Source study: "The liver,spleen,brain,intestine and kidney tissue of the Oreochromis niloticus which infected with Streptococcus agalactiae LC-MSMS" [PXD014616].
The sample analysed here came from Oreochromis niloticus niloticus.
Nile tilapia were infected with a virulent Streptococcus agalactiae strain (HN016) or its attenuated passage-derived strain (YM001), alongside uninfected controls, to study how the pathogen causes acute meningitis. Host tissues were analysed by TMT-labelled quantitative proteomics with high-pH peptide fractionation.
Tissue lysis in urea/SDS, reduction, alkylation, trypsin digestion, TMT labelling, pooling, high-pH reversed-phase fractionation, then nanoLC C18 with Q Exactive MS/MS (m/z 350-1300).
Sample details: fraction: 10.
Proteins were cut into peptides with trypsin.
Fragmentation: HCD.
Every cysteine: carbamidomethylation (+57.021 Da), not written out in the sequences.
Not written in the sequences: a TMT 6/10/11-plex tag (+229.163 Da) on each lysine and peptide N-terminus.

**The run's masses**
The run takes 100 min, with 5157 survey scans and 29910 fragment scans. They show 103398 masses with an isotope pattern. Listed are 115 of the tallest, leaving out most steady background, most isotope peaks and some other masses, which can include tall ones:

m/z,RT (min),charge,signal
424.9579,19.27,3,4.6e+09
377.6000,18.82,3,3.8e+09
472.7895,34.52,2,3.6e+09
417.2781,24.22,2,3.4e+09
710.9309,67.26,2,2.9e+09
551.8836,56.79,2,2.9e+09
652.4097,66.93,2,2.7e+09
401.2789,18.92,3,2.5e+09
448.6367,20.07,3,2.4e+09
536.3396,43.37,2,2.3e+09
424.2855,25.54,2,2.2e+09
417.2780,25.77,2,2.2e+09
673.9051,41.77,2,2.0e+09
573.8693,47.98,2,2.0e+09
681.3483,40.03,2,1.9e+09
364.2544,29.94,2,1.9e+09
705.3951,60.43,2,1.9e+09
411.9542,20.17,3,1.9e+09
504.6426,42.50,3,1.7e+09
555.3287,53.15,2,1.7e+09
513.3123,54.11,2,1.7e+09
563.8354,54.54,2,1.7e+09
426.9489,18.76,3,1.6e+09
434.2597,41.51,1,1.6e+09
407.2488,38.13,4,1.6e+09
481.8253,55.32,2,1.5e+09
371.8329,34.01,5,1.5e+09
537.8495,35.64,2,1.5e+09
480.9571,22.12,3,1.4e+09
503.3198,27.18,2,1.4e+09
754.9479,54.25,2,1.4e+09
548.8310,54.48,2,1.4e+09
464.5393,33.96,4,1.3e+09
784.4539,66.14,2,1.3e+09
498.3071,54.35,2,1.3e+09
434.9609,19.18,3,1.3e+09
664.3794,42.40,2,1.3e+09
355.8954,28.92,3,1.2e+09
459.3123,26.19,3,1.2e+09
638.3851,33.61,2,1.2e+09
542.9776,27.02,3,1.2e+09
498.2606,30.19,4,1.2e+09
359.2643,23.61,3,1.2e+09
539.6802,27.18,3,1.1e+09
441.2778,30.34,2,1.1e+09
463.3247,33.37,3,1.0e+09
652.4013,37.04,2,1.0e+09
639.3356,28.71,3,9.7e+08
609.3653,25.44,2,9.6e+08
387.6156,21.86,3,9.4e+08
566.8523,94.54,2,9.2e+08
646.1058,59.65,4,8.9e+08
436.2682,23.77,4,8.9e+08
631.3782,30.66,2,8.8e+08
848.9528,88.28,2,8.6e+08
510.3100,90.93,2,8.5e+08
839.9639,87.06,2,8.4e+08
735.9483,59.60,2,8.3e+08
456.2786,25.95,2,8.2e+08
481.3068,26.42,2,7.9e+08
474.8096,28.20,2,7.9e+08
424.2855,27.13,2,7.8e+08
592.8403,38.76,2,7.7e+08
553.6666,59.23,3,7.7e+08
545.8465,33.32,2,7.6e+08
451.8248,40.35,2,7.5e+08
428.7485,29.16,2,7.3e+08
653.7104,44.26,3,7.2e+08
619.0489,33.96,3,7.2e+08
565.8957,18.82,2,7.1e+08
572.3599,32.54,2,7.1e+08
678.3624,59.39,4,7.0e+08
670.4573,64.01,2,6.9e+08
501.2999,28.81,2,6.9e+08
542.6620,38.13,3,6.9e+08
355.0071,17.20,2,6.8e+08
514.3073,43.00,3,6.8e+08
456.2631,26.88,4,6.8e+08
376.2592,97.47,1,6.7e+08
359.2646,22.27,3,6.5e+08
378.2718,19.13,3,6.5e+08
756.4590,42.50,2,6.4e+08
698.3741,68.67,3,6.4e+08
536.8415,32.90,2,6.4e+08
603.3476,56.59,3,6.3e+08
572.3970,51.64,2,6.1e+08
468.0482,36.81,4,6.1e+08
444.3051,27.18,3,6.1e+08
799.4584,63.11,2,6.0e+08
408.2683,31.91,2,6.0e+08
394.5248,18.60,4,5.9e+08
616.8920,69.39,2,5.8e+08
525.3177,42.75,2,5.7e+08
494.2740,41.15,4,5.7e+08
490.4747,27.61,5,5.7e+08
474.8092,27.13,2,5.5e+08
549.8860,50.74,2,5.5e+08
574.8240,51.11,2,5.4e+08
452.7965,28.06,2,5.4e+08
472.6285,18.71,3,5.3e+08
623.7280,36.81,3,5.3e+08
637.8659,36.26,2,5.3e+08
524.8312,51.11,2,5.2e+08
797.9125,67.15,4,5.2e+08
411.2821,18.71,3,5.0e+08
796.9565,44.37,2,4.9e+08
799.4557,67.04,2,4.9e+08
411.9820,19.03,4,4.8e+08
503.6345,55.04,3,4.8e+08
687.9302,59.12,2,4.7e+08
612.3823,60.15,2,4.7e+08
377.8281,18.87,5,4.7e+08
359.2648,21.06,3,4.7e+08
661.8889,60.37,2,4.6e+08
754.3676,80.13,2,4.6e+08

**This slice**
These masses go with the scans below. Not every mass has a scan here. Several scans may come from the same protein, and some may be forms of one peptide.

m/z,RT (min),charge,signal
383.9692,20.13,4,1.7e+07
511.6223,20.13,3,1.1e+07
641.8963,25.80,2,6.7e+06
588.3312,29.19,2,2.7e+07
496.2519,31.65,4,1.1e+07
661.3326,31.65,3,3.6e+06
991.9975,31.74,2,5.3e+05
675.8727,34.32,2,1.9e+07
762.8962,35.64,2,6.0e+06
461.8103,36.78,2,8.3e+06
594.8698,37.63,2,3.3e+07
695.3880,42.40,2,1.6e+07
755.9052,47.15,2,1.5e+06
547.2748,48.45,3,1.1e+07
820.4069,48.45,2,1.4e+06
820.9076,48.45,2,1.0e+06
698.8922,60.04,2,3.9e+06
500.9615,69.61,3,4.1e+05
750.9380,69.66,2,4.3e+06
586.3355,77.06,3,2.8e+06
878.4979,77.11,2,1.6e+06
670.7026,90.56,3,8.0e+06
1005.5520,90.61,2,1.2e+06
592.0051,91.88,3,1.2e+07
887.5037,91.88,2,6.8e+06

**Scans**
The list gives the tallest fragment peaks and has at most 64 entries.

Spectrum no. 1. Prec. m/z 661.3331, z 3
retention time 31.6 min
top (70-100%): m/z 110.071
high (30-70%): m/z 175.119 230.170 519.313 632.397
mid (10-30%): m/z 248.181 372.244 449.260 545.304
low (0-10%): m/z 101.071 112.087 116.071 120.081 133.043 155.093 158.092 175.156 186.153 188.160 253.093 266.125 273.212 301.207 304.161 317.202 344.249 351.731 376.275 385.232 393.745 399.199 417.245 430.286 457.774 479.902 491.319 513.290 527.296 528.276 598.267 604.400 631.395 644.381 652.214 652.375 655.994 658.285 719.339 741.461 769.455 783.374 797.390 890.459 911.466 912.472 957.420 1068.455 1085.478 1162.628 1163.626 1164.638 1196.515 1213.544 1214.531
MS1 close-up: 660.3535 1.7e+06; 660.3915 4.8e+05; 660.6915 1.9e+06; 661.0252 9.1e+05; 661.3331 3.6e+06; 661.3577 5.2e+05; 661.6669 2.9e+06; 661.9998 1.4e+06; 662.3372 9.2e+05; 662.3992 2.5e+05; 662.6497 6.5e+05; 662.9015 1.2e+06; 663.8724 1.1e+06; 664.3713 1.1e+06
Peptide call: AAFLHQQCHDQLER - near certain, 99%
Labelled peaks: {"immonium Q": 101.071, "immonium H": 110.071, "immonium R-17": 112.087, "immonium F": 120.081, "immonium C(cam)": 133.043, "y_1-17": 158.092, "y_1": 175.119, "tag ion": 230.170, "int HD": 253.093, "int HQ": 266.125, "a_1": 273.212, "b_1": 301.207, "y_2": 304.161, "a_2": 344.249, "b_2": 372.244, "b_5^2": 385.232, "y_6^2": 399.199, "y_3": 417.245, "b_6^2": 449.260, "a_3": 491.319, "b_7^2": 513.290, "b_3": 519.313, "y_4-18": 527.296, "y_4-17": 528.276, "y_4": 545.304, "y_9-18^2": 598.267, "a_4": 604.400, "b_4": 632.397, "a_5": 741.461, "b_5": 769.455, "b_11^2": 783.374, "y_6": 797.390, "y_7": 957.420, "y_8-17": 1068.455, "y_8": 1085.478, "y_9-17": 1196.515, "y_9": 1213.544}

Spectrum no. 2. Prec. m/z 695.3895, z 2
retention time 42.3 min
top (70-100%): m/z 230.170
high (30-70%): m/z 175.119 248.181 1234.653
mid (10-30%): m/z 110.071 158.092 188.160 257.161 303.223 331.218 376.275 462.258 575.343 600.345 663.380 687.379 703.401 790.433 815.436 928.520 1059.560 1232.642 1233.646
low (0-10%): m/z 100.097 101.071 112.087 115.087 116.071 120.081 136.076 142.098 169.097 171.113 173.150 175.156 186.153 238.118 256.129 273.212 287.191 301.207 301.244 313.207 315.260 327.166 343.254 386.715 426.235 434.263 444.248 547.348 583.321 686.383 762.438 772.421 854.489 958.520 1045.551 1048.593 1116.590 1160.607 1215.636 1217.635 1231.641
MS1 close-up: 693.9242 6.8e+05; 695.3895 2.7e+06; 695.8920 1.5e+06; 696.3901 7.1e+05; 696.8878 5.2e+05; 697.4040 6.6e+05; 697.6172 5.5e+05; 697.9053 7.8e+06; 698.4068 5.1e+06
Peptide call: TMLQSPASAVR - near certain, 99%
Labelled peaks: {"immonium Q": 101.071, "immonium R-17": 112.087, "y_1-17": 158.092, "int PA": 169.097, "int AV": 171.113, "y_1": 175.119, "tag ion": 230.170, "int SPA-18": 238.118, "int SPA": 256.129, "y_2-17": 257.161, "a_1": 303.223, "int PASA": 327.166, "b_1": 331.218, "int LQSP": 426.235, "a_2": 434.263, "b_2-18": 444.248, "b_2": 462.258, "a_3": 547.348, "b_3": 575.343, "y_6-17": 583.321, "y_6": 600.345, "parent-18^2": 686.383, "y_7": 687.379, "b_4": 703.401, "a_5": 762.438, "b_5-18": 772.421, "b_5": 790.433, "y_8": 815.436, "y_9": 928.520, "b_7": 958.520, "b_8": 1045.551, "y_10": 1059.560, "b_9": 1116.590}

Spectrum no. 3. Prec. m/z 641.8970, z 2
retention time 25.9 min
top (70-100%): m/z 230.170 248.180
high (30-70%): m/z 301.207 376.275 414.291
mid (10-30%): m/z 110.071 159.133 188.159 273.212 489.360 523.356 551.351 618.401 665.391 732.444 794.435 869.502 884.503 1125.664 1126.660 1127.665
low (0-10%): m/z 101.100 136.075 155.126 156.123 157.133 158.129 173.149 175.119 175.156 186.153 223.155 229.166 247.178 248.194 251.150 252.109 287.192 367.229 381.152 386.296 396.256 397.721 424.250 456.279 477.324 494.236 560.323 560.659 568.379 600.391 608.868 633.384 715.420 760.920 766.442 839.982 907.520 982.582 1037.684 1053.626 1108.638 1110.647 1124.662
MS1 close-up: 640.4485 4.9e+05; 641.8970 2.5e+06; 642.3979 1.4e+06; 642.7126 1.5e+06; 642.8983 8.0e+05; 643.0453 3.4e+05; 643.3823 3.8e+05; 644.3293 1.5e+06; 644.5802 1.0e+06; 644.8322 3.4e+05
Peptide call: ALHNEIK - near certain, 99%
Labelled peaks: {"immonium H": 110.071, "int LH-28": 223.155, "tag ion": 230.170, "int LH": 251.150, "int HN": 252.109, "a_1": 273.212, "b_1": 301.207, "y_1": 376.275, "int HNE": 381.152, "a_2": 386.296, "b_5^2": 397.721, "b_2": 414.291, "y_2": 489.360, "int LHNE": 494.236, "a_3": 523.356, "b_3": 551.351, "y_3-18": 600.391, "y_3": 618.401, "parent-17^2": 633.384, "b_4": 665.391, "y_4-17": 715.420, "y_4": 732.444, "a_5": 766.442, "b_5": 794.435, "y_5": 869.502, "b_6": 907.520, "y_6": 982.582}

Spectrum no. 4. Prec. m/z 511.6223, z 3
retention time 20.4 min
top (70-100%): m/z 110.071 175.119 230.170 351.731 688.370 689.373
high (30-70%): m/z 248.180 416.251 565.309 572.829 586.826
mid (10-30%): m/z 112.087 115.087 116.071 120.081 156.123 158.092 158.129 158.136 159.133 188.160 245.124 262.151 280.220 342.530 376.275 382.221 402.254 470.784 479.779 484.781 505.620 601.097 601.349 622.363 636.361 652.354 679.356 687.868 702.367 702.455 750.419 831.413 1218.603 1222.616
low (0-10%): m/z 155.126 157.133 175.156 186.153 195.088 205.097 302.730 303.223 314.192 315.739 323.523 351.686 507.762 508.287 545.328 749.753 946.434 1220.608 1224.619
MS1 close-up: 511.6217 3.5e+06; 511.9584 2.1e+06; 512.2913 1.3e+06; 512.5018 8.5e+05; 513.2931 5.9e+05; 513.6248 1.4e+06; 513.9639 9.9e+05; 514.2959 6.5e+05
Peptide call: KDEHGFVSR - near certain, 99%
Labelled peaks: {"immonium H": 110.071, "immonium R-17": 112.087, "immonium F": 120.081, "y_1-17": 158.092, "y_1": 175.119, "int HG": 195.088, "int GF": 205.097, "tag ion": 230.170, "y_2-17": 245.124, "y_2": 262.151, "y_6^2": 351.686, "b_2^2": 351.731, "b_3^2": 416.251, "b_4^2": 484.781, "parent-18^3": 505.620, "y_4": 508.287, "y_5": 565.309, "b_6^2": 586.826, "b_7^2": 636.361, "y_6": 702.367, "b_2": 702.455, "y_7": 831.413, "y_8": 946.434}

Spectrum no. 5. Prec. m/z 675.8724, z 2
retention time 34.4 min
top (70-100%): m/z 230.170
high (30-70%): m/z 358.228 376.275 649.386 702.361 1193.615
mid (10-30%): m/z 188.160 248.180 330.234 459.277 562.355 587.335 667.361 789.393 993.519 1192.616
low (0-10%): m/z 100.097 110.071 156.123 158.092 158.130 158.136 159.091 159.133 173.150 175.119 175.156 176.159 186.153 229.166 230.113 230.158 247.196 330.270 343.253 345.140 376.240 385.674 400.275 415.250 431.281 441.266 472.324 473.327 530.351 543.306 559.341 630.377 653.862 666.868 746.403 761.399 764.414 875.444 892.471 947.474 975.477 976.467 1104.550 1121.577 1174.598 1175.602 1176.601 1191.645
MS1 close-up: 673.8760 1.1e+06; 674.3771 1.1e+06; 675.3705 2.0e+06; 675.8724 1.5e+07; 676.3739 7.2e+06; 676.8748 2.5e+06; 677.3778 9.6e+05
Peptide call: QTQDSWK - near certain, 99%
Labelled peaks: {"immonium W": 159.091, "int TQ": 230.113, "tag ion": 230.170, "a_1": 330.234, "int TQD": 345.140, "b_1": 358.228, "y_1": 376.275, "a_2": 431.281, "b_2-18": 441.266, "b_2": 459.277, "a_3": 559.341, "y_2": 562.355, "b_3": 587.335, "y_3": 649.386, "parent-18^2": 666.868, "parent-17^2": 667.361, "b_4": 702.361, "y_4-18": 746.403, "a_5": 761.399, "y_4": 764.414, "b_5": 789.393, "y_5-17": 875.444, "y_5": 892.471, "a_6": 947.474, "b_6": 975.477, "y_6": 993.519}

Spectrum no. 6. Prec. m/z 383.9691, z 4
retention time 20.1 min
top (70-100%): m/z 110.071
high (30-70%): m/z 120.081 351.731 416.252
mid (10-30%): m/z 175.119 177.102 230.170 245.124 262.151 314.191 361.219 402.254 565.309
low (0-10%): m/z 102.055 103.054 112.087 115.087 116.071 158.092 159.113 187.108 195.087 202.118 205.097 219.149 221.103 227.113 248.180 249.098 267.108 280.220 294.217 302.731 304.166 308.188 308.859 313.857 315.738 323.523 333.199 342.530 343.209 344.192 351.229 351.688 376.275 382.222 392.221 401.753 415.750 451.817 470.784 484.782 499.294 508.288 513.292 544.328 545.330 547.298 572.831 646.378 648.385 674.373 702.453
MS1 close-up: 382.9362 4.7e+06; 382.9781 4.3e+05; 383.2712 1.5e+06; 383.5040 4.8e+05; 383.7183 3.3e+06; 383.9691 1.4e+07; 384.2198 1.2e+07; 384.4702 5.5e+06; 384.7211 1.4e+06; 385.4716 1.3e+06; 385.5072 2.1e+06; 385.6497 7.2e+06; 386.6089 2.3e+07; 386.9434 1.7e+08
Same neutral mass as scan 4, at another charge and at about the same time. The peaks in common include scan 4's b_2^2, b_3^2, b_4^2, y_1, y_2, y_4, y_5 and y_6^2.
Peptide call: KDEHGFVSR - near certain, 99%
Labelled peaks: {"immonium E": 102.055, "immonium H": 110.071, "immonium R-17": 112.087, "immonium F": 120.081, "y_1-17": 158.092, "int VS-28": 159.113, "y_1": 175.119, "int GF-28": 177.102, "int VS": 187.108, "int HG": 195.087, "int GF": 205.097, "tag ion": 230.170, "y_2-17": 245.124, "int EH-18": 249.098, "y_2": 262.151, "int EH": 267.108, "b_1^2": 294.217, "int GFV": 304.166, "b_4^3": 323.523, "b_5^3": 342.530, "y_3-18": 343.209, "y_3-17": 344.192, "y_6^2": 351.688, "b_2^2": 351.731, "y_3": 361.219, "b_3^2": 416.252, "b_4^2": 484.782, "y_4": 508.288, "b_5^2": 513.292, "y_5-18": 547.298, "y_5": 565.309, "b_2": 702.453}

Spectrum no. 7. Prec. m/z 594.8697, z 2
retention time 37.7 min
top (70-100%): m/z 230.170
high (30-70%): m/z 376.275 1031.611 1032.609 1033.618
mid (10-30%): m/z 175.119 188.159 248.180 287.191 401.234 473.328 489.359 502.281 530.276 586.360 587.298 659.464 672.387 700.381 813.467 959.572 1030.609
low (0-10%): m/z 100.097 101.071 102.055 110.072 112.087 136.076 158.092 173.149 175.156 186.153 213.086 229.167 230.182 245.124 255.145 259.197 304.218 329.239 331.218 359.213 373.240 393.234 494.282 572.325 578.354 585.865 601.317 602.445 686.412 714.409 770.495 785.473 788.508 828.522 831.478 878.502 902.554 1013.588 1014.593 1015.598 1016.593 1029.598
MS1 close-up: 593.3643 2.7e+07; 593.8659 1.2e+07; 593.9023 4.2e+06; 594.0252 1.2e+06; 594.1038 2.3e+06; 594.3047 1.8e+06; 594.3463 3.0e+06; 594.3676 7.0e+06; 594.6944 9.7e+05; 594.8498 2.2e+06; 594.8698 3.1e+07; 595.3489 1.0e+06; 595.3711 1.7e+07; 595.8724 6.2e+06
Peptide call: GNEGILK - near certain, 99%
Labelled peaks: {"immonium E": 102.055, "tag ion": 230.170, "a_1": 259.197, "b_1": 287.191, "a_2": 373.240, "y_1": 376.275, "b_2": 401.234, "y_2": 489.359, "a_3": 502.281, "b_3": 530.276, "parent-18^2": 585.865, "parent-17^2": 586.360, "b_4": 587.298, "y_3": 602.445, "y_4": 659.464, "a_5": 672.387, "b_5": 700.381, "y_5-18": 770.495, "a_6": 785.473, "y_5": 788.508, "b_6": 813.467, "y_6": 902.554}

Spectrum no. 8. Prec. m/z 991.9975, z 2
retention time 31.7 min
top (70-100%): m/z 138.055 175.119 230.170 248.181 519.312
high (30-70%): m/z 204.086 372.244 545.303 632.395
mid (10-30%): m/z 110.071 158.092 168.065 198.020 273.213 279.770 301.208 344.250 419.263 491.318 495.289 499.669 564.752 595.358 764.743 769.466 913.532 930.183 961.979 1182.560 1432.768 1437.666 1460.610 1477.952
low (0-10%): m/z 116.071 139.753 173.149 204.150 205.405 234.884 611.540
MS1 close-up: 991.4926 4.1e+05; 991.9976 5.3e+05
Peptide call: AAFLHQQCHDQLER with an M+1 precursor - near certain, 99%
Labelled peaks: {"immonium H": 110.071, "y_1-17": 158.092, "y_1": 175.119, "tag ion": 230.170, "a_1": 273.213, "b_1": 301.208, "a_2": 344.250, "b_2": 372.244, "a_3": 491.318, "b_3": 519.312, "y_4": 545.303, "b_4": 632.395}

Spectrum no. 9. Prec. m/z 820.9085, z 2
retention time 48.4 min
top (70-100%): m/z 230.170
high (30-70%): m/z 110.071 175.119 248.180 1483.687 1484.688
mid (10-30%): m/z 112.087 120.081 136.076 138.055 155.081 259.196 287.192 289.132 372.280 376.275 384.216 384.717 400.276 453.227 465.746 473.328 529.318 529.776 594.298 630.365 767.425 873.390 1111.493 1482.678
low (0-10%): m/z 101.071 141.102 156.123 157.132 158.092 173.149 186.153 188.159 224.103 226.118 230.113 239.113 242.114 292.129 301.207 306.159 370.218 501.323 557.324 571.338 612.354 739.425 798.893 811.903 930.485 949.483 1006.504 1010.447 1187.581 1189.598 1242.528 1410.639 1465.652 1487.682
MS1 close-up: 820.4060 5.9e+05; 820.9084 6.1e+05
Peptide call: GLETHYQEFMR with an M+1 precursor - near certain, 99%
Labelled peaks: {"immonium Q": 101.071, "immonium H": 110.071, "immonium R-17": 112.087, "immonium F": 120.081, "immonium Y": 136.076, "y_1-17": 158.092, "y_1": 175.119, "tag ion": 230.170, "int TH": 239.113, "a_1": 259.196, "b_1": 287.192, "y_2-17": 289.132, "int YQ": 292.129, "y_2": 306.159, "a_2": 372.280, "b_5^2": 384.216, "b_5^2 iso1": 384.717, "b_2": 400.276, "y_3": 453.227, "b_6^2": 465.746, "a_3": 501.323, "b_3": 529.318, "b_7^2": 529.776, "b_8^2": 594.298, "b_4-18": 612.354, "b_4": 630.365, "a_5": 739.425, "b_5": 767.425, "y_6": 873.390, "b_6": 930.485, "y_7": 1010.447, "y_8": 1111.493, "b_8": 1187.581}

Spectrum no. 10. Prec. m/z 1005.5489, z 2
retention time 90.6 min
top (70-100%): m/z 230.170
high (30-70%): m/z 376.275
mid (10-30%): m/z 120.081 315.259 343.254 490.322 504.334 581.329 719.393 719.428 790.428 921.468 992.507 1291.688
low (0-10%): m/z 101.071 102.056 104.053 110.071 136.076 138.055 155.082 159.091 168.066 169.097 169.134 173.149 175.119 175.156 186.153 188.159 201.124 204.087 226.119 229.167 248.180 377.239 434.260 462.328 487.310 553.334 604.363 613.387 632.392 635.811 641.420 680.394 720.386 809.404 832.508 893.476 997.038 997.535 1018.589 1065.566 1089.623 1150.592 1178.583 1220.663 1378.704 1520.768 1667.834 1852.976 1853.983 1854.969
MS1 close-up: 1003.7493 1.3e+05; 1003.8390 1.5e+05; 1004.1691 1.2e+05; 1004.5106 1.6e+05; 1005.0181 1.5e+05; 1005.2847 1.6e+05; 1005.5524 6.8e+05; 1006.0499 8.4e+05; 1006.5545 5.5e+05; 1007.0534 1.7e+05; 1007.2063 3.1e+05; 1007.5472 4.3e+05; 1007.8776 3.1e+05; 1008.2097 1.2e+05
Peptide call: LFNDAMAWISQQK - near certain, 99%
Labelled peaks: {"immonium Q": 101.071, "immonium M": 104.053, "immonium F": 120.081, "immonium W": 159.091, "int IS": 201.124, "tag ion": 230.170, "a_1": 315.259, "b_1": 343.254, "y_1": 376.275, "a_2": 462.328, "y_2-17": 487.310, "b_2": 490.322, "y_2": 504.334, "b_3": 604.363, "y_3": 632.392, "b_4": 719.393, "y_4": 719.428, "b_5": 790.428, "y_5": 832.508, "a_6": 893.476, "b_6": 921.468, "b_7": 992.507, "parent-17^2": 997.038, "parent-17^2 iso1": 997.535, "y_6": 1018.589, "y_7": 1089.623, "a_8": 1150.592, "b_8": 1178.583, "y_8": 1220.663, "b_10": 1378.704, "y_11": 1520.768, "y_12": 1667.834}

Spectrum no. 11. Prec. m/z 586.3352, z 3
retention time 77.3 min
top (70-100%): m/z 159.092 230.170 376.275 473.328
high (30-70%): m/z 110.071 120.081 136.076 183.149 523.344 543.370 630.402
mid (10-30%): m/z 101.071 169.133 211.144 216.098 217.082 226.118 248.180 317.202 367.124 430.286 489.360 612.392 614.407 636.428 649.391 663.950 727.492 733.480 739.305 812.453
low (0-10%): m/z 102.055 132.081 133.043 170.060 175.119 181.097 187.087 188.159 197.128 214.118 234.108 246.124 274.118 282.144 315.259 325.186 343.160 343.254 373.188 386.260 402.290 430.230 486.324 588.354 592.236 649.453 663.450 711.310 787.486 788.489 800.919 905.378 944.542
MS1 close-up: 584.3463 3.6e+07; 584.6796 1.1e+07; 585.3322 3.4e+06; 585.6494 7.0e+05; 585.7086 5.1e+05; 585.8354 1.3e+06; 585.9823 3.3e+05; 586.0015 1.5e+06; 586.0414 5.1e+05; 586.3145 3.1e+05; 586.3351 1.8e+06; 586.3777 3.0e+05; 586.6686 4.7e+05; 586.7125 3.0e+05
Peptide call: SLISWQYCLK with an M+1 precursor - near certain, 99%
Labelled peaks: {"immonium Q": 101.071, "immonium C(cam)": 133.043, "immonium Y": 136.076, "immonium W": 159.092, "tag ion": 230.170, "b_1": 317.202, "y_1": 376.275, "a_2": 402.290, "b_2": 430.286, "y_2": 489.360, "b_3": 543.370, "b_4-18": 612.392, "b_4": 630.402, "y_3": 649.391, "y_4": 812.453, "b_6": 944.542}

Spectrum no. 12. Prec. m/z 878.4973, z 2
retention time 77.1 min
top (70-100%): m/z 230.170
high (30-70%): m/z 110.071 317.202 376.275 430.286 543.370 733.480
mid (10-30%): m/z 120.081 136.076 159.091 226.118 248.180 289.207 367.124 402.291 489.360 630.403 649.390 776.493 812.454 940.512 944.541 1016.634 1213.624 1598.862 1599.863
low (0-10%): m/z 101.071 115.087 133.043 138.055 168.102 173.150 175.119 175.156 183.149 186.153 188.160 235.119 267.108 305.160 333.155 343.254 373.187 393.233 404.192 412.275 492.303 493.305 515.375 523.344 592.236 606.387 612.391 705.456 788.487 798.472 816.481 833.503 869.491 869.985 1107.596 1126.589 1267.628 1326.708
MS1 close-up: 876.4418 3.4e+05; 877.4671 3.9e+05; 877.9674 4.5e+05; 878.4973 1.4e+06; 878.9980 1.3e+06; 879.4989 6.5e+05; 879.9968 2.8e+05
Peptide call: SLISWQYCLK - near certain, 99%
Labelled peaks: {"immonium Q": 101.071, "immonium C(cam)": 133.043, "immonium Y": 136.076, "immonium W": 159.091, "tag ion": 230.170, "a_1": 289.207, "b_1": 317.202, "y_1": 376.275, "a_2": 402.291, "b_2-18": 412.275, "b_2": 430.286, "y_2": 489.360, "a_3": 515.375, "b_3": 543.370, "b_4-18": 612.391, "b_4": 630.403, "y_3": 649.390, "a_5": 788.487, "b_5-18": 798.472, "y_4": 812.454, "b_5": 816.481, "parent-18^2": 869.491, "parent-17^2": 869.985, "y_5": 940.512, "b_6": 944.541, "b_7": 1107.596, "y_6": 1126.589, "y_7": 1213.624, "b_8": 1267.628, "y_8": 1326.708}

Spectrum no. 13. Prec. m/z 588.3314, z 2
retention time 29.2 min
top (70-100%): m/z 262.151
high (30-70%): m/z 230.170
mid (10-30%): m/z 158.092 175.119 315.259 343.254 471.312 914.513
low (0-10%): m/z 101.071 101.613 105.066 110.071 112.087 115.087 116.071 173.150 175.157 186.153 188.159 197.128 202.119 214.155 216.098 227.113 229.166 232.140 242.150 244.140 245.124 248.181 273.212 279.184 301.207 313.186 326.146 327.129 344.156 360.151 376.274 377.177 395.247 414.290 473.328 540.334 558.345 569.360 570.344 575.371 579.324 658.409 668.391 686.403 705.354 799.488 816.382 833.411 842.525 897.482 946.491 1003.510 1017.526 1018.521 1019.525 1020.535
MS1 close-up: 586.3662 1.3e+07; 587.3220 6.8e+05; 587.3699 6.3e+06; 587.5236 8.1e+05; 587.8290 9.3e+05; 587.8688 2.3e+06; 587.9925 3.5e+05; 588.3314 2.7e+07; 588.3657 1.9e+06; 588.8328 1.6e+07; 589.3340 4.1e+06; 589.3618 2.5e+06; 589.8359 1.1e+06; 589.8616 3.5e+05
Peptide call: IQSQIDSR - near certain, 99%
Labelled peaks: {"immonium Q": 101.071, "immonium R-17": 112.087, "y_1-17": 158.092, "y_1": 175.119, "int QI-28": 214.155, "int QS": 216.098, "tag ion": 230.170, "int QI": 242.150, "y_2-18": 244.140, "y_2-17": 245.124, "y_2": 262.151, "a_1": 315.259, "int QSQ-18": 326.146, "b_1": 343.254, "int QSQ": 344.156, "y_3-17": 360.151, "y_3": 377.177, "b_2": 471.312, "b_3-18": 540.334, "b_3": 558.345, "parent-18^2": 579.324, "a_4": 658.409, "b_4-18": 668.391, "b_4": 686.403, "y_6": 705.354, "b_5": 799.488, "y_7-17": 816.382, "y_7": 833.411, "b_6-17": 897.482, "b_6": 914.513}

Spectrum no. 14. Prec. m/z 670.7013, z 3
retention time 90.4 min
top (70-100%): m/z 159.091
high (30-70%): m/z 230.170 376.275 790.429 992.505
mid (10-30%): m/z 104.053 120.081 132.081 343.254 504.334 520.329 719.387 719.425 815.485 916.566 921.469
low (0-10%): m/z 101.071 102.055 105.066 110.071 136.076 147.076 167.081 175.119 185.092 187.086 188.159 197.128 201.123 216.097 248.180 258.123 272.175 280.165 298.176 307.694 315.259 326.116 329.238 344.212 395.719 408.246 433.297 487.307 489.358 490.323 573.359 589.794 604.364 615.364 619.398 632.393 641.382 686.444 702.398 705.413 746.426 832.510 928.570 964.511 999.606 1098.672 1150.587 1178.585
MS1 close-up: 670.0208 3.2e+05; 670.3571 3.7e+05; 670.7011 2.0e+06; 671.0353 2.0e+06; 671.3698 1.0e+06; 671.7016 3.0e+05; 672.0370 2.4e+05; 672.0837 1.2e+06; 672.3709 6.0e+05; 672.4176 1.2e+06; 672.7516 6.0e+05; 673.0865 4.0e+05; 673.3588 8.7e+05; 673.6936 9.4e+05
Same neutral mass as scan 10, in a different charge state and at about the same time. Recurring here: scan 10's b_6, b_7, b_8, y_1, y_2, y_3, y_4 and y_5.
Peptide call: LFNDAMAWISQQK - near certain, 99%
Labelled peaks: {"immonium Q": 101.071, "immonium M": 104.053, "immonium F": 120.081, "immonium W": 159.091, "int IS": 201.123, "int SQ": 216.097, "tag ion": 230.170, "int AW": 258.123, "a_1": 315.259, "b_1": 343.254, "y_1": 376.275, "y_5-17^2": 408.246, "y_2-17": 487.307, "b_2": 490.323, "y_2": 504.334, "b_3": 604.364, "y_3-17": 615.364, "y_3": 632.393, "y_4-17": 702.398, "b_4": 719.387, "y_4": 719.425, "b_5": 790.429, "y_5-17": 815.485, "y_5": 832.510, "b_6": 921.469, "a_7": 964.511, "b_7": 992.505, "a_8": 1150.587, "b_8": 1178.585}

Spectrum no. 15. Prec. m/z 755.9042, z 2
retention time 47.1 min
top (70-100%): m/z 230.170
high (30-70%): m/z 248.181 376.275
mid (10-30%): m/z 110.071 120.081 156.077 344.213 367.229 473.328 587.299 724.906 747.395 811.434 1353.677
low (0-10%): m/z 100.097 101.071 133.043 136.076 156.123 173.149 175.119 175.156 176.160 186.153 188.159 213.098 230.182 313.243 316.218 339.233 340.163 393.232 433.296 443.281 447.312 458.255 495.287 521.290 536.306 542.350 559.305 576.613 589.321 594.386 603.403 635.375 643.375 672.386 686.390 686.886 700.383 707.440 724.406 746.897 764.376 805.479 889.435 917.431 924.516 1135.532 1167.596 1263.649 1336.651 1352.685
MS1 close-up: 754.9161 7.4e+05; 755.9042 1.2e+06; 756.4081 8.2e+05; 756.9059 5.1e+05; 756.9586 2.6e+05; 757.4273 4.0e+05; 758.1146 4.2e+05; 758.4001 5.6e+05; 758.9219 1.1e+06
Peptide call: NNEIGCFAK - near certain, 99%
Labelled peaks: {"immonium F": 120.081, "immonium C(cam)": 133.043, "tag ion": 230.170, "a_1": 316.218, "b_1": 344.213, "y_1": 376.275, "y_2": 447.312, "b_2": 458.255, "a_3": 559.305, "b_3": 587.299, "y_3": 594.386, "a_4": 672.386, "b_4": 700.383, "parent-18^2": 746.897, "parent-17^2": 747.395, "y_5": 811.434, "a_6": 889.435, "b_6": 917.431, "y_6": 924.516, "b_8": 1135.532, "y_8": 1167.596}

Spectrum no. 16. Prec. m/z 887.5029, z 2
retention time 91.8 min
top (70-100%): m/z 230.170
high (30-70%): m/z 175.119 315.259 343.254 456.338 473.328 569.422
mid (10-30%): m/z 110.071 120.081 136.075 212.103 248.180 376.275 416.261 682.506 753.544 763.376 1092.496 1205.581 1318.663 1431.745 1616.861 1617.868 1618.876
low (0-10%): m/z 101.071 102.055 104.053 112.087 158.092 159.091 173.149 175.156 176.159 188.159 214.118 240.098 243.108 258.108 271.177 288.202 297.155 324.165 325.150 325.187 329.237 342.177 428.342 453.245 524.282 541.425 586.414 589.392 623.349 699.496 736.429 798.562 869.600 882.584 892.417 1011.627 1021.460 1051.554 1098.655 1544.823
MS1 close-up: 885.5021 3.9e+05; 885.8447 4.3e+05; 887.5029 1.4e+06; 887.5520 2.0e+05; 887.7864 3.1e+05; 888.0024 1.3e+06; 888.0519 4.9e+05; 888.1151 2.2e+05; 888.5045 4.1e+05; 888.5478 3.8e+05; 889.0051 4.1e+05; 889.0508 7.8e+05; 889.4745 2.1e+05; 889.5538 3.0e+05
Peptide call: LLLLAEESMEQLR - near certain, 99%
Labelled peaks: {"immonium Q": 101.071, "immonium E": 102.055, "immonium M": 104.053, "immonium R-17": 112.087, "y_1-17": 158.092, "y_1": 175.119, "tag ion": 230.170, "int EQ-18": 240.098, "int EQ": 258.108, "y_2-17": 271.177, "y_2": 288.202, "a_1": 315.259, "b_1": 343.254, "y_3": 416.261, "a_2": 428.342, "b_2": 456.338, "a_3": 541.425, "b_3": 569.422, "b_4": 682.506, "b_5": 753.544, "y_6": 763.376, "b_6": 882.584, "y_7": 892.417, "b_7": 1011.627, "y_8": 1021.460, "y_9": 1092.496, "b_8": 1098.655, "y_10": 1205.581, "y_11": 1318.663, "y_12": 1431.745}

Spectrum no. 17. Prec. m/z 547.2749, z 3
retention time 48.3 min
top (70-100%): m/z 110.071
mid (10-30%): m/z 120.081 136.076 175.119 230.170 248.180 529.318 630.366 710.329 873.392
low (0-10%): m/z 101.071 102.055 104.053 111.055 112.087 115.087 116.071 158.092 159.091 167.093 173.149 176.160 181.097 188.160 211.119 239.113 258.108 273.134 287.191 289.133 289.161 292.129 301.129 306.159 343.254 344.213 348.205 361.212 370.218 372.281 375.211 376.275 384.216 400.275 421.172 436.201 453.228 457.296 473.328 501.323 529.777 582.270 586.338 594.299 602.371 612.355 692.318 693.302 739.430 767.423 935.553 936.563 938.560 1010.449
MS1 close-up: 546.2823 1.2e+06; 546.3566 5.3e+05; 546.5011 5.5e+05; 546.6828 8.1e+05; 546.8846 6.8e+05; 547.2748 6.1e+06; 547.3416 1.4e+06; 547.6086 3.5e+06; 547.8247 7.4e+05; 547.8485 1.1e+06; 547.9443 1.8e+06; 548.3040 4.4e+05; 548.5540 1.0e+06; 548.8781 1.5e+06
Peptide call: GLETHYQEFMR - near certain, 99%
Labelled peaks: {"immonium Q": 101.071, "immonium E": 102.055, "immonium M": 104.053, "immonium H": 110.071, "immonium R-17": 112.087, "immonium F": 120.081, "immonium Y": 136.076, "y_1-17": 158.092, "y_1": 175.119, "int TH-28": 211.119, "tag ion": 230.170, "int TH": 239.113, "int QE": 258.108, "int HY-28": 273.134, "b_1": 287.191, "y_2-17": 289.133, "int YQ": 292.129, "int HY": 301.129, "y_2": 306.159, "a_2": 372.281, "b_5-18^2": 375.211, "b_5^2": 384.216, "b_2": 400.275, "int YQE": 421.172, "y_3-17": 436.201, "y_3": 453.228, "a_3": 501.323, "b_3": 529.318, "b_7^2": 529.777, "y_4": 582.270, "b_8^2": 594.299, "a_4": 602.371, "b_4-18": 612.355, "b_4": 630.366, "y_5-18": 692.318, "y_5-17": 693.302, "y_5": 710.329, "a_5": 739.430, "b_5": 767.423, "y_6": 873.392, "y_7": 1010.449}

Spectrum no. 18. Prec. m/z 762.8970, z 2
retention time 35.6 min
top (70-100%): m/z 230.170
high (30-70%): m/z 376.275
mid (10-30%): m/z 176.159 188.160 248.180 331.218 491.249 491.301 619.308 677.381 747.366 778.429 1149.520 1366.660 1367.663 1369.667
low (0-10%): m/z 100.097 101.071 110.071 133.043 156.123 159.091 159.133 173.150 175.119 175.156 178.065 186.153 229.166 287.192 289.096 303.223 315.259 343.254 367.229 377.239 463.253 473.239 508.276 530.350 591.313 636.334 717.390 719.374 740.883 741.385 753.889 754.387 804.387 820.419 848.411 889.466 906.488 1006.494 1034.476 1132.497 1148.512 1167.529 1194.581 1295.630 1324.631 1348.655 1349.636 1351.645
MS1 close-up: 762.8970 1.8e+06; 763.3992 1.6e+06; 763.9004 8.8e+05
Peptide call: TCQQTWDK - near certain, 99%
Labelled peaks: {"immonium Q": 101.071, "immonium C(cam)": 133.043, "immonium W": 159.091, "tag ion": 230.170, "int CQ": 289.096, "a_1": 303.223, "b_1": 331.218, "y_1": 376.275, "a_2": 463.253, "b_2-18": 473.239, "b_2": 491.249, "y_2": 491.301, "a_3": 591.313, "b_3": 619.308, "y_3": 677.381, "a_4": 719.374, "b_4": 747.366, "parent-18^2": 753.889, "parent-17^2": 754.387, "y_4": 778.429, "a_5": 820.419, "b_5": 848.411, "y_5-17": 889.466, "y_5": 906.488, "b_7-17": 1132.497, "b_7": 1149.520, "y_7": 1194.581}

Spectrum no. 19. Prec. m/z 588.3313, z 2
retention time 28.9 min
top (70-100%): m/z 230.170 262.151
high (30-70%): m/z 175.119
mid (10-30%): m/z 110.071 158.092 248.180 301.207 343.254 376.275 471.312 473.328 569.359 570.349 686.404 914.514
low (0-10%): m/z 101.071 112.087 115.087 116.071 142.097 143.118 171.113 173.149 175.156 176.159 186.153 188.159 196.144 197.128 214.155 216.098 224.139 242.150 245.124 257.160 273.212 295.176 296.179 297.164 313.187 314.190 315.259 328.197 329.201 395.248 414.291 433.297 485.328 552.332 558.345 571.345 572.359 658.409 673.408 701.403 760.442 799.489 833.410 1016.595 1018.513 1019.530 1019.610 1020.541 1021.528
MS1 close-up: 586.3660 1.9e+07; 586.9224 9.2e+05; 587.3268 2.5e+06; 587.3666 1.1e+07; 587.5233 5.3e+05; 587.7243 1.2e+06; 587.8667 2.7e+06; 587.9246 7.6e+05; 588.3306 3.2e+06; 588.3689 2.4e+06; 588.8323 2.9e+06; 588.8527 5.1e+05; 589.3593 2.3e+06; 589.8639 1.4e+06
Same precursor as scan 13 and at about the same time. Shared peaks include that scan's b_2, b_3, b_4, b_5, b_6, y_1, y_2 and y_7.
Peptide call: IQSQIDSR - near certain, 99%
Labelled peaks: {"immonium Q": 101.071, "immonium R-17": 112.087, "y_1-17": 158.092, "y_1": 175.119, "tag ion": 230.170, "y_2-17": 245.124, "y_2": 262.151, "a_1": 315.259, "b_1": 343.254, "b_2": 471.312, "b_3": 558.345, "a_4": 658.409, "b_4": 686.404, "b_5": 799.489, "y_7": 833.410, "b_6": 914.514}

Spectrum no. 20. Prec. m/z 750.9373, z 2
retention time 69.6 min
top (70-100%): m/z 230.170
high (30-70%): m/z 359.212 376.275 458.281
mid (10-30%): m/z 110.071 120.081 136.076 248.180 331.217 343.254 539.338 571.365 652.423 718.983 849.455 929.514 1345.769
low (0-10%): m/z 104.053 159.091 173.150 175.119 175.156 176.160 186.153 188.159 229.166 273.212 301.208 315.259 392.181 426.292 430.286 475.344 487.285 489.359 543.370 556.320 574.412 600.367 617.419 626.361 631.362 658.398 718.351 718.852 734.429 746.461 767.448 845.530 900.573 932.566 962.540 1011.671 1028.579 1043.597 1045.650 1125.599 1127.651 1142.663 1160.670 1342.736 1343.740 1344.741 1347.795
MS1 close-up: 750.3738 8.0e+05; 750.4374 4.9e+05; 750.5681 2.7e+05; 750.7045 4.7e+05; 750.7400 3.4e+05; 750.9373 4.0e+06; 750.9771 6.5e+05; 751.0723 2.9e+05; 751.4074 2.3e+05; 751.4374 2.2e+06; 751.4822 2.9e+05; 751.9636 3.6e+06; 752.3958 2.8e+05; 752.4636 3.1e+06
Peptide call: EVLYDLYK - near certain, 99%
Labelled peaks: {"immonium Y": 136.076, "tag ion": 230.170, "a_1": 331.217, "b_1": 359.212, "y_1": 376.275, "int LYD": 392.181, "a_2": 430.286, "b_2": 458.281, "y_2": 539.338, "a_3": 543.370, "b_3": 571.365, "y_3": 652.423, "b_4": 734.429, "y_4": 767.448, "b_5": 849.455, "b_6": 962.540, "y_6": 1043.597, "b_7": 1125.599, "y_7": 1142.663}

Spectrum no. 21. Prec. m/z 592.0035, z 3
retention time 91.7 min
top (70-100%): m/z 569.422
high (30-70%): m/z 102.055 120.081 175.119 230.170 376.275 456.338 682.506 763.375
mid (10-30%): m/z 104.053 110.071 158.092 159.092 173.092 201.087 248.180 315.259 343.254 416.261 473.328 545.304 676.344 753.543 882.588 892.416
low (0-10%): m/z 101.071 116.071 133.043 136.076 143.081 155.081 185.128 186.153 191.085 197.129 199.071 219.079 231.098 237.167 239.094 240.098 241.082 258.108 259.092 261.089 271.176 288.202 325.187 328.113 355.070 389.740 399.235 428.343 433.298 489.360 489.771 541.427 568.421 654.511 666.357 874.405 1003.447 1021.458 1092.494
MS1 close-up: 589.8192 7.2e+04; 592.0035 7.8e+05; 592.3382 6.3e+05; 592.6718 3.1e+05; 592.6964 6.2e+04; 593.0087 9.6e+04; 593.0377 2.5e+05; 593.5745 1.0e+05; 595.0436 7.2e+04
The same neutral mass as scan 16, at another charge and at about the same time. The peaks in common include scan 16's b_6, y_1, y_2, y_3, y_6, y_7, y_8 and y_9.
Peptide call: LLLLAEESMEQLR - near certain, 99%
Labelled peaks: {"immonium Q": 101.071, "immonium E": 102.055, "immonium M": 104.053, "y_1-17": 158.092, "int AE-28": 173.092, "y_1": 175.119, "int LA": 185.128, "int SM-28": 191.085, "int AE": 201.087, "int SM": 219.079, "tag ion": 230.170, "int EE-28": 231.098, "int EQ-18": 240.098, "int EE-18": 241.082, "int EQ": 258.108, "int EE": 259.092, "int ME": 261.089, "y_2-17": 271.176, "y_2": 288.202, "a_1": 315.259, "b_1": 343.254, "y_3-17": 399.235, "y_3": 416.261, "a_2": 428.343, "b_2": 456.338, "a_3": 541.427, "y_4": 545.304, "b_3": 569.422, "a_4": 654.511, "y_5": 676.344, "b_4": 682.506, "b_5": 753.543, "y_6": 763.375, "y_7-18": 874.405, "b_6": 882.588, "y_7": 892.416, "y_8-18": 1003.447, "y_8": 1021.458, "y_9": 1092.494}

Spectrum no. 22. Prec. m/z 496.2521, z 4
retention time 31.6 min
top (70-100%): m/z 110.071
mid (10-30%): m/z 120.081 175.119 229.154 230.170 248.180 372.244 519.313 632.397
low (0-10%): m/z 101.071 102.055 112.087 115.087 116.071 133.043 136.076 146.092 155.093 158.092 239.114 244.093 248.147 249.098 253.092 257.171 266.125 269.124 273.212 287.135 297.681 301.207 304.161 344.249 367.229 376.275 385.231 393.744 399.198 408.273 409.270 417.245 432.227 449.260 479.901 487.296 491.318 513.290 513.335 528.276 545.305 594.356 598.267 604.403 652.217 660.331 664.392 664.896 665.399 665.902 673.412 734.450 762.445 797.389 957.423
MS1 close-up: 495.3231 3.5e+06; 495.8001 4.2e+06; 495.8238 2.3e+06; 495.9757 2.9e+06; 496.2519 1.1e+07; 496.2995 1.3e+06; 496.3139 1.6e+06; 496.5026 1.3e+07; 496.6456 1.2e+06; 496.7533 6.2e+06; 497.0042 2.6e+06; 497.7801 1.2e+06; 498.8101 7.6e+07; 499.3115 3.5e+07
The same neutral mass as scan 1, at another charge and at about the same time. The peaks in common include scan 1's b_7^2, y_1, y_2, y_3, y_4, y_6, y_6^2 and y_7.
Peptide call: AAFLHQQCHDQLER - near certain, 99%
Labelled peaks: {"immonium Q": 101.071, "immonium E": 102.055, "immonium H": 110.071, "immonium R-17": 112.087, "immonium F": 120.081, "immonium C(cam)": 133.043, "y_1-17": 158.092, "y_1": 175.119, "tag ion": 230.170, "int DQ": 244.093, "int HD": 253.092, "int HQ": 266.125, "a_1": 273.212, "y_2-17": 287.135, "b_1": 301.207, "y_2": 304.161, "a_2": 344.249, "b_2": 372.244, "b_5^2": 385.231, "y_6^2": 399.198, "y_3": 417.245, "b_6^2": 449.260, "b_10^3": 479.901, "a_3": 491.318, "b_7^2": 513.290, "b_3": 519.313, "y_4-17": 528.276, "y_4": 545.305, "y_9-18^2": 598.267, "a_4": 604.403, "b_4": 632.397, "y_5": 660.331, "y_6": 797.389, "y_7": 957.423}

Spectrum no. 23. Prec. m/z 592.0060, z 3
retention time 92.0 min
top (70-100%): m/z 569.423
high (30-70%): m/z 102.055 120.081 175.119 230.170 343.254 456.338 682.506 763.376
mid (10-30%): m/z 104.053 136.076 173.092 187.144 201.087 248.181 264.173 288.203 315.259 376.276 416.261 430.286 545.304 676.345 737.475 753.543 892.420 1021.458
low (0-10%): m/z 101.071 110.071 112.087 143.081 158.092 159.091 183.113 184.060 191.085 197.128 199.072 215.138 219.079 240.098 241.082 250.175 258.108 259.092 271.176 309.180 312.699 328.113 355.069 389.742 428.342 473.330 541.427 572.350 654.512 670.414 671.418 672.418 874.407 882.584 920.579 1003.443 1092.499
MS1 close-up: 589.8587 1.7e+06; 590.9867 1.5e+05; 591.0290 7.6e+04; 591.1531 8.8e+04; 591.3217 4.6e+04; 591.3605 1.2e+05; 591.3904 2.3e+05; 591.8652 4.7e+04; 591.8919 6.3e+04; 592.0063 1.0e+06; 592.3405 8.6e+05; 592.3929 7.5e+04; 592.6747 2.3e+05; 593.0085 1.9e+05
The same neutral mass as scan 16, at another charge and at about the same time. Shared peaks include that scan's b_6, y_1, y_2, y_3, y_6, y_7, y_8 and y_9.
Peptide call: LLLLAEESMEQLR - near certain, 99%
Labelled peaks: {"immonium Q": 101.071, "immonium E": 102.055, "immonium M": 104.053, "immonium R-17": 112.087, "y_1-17": 158.092, "int AE-28": 173.092, "y_1": 175.119, "int SM-28": 191.085, "int AE": 201.087, "int SM": 219.079, "tag ion": 230.170, "int EQ-18": 240.098, "int EE-18": 241.082, "int EQ": 258.108, "int EE": 259.092, "y_2-17": 271.176, "y_2": 288.203, "a_1": 315.259, "b_1": 343.254, "y_3": 416.261, "a_2": 428.342, "b_2": 456.338, "a_3": 541.427, "y_4": 545.304, "b_3": 569.423, "a_4": 654.512, "y_5": 676.345, "b_4": 682.506, "b_5": 753.543, "y_6": 763.376, "y_7-18": 874.407, "b_6": 882.584, "y_7": 892.420, "y_8-18": 1003.443, "y_8": 1021.458, "y_9": 1092.499}

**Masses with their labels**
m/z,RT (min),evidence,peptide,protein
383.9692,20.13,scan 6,KDEHGFVSR,HSPB1
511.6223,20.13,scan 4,KDEHGFVSR,HSPB1
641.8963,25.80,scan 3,ALHNEIK,DSP
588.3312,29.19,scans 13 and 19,IQSQIDSR,DSP
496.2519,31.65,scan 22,AAFLHQQCHDQLER,DSP
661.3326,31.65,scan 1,AAFLHQQCHDQLER,DSP
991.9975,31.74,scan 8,AAFLHQQCHDQLER with an M+1 precursor,DSP
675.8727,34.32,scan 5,QTQDSWK,HSPB1
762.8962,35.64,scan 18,TCQQTWDK,ATP6V1C1
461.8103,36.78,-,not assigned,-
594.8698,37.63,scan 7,GNEGILK,DSP
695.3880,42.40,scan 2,TMLQSPASAVR,DSP
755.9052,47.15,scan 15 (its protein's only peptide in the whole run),NNEIGCFAK,EIF6 (rests on one peptide)
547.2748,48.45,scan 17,GLETHYQEFMR,DSP
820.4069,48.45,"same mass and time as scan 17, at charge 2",GLETHYQEFMR,DSP
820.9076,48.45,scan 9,GLETHYQEFMR with an M+1 precursor,DSP
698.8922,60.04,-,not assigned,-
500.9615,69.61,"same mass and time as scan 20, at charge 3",EVLYDLYK,ATP6V1C1
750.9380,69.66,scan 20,EVLYDLYK,ATP6V1C1
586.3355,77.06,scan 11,SLISWQYCLK with an M+1 precursor,DSP
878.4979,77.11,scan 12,SLISWQYCLK,DSP
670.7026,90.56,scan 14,LFNDAMAWISQQK,DSP
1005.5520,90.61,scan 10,LFNDAMAWISQQK,DSP
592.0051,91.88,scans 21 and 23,LLLLAEESMEQLR,DSP
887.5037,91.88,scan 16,LLLLAEESMEQLR,DSP

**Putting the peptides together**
- Scans 1, 2, 3, 7, 8, 9, 10, 11, 12, 13, 14, 16, 17, 19, 21, 22 and 23: 9 peptides of Desmoplakin a (DSP, I3JTG4). These scans cover residues 92-105, 122-134, 187-199, 483-489, 550-559, 586-596, 878-885, 940-946 and 991-1001 of its 2714 residues.
- Scans 4, 5 and 6: 2 peptides of Heat shock protein beta-1 (HSPB1, I3K4I1). These scans cover residues 99-105 and 137-145 of its 203 residues.
- Scans 18 and 20: 2 peptides of V-type proton ATPase subunit C (ATP6V1C1, A0A669BIP2). These scans cover residues 14-21 and 350-357 of its 399 residues.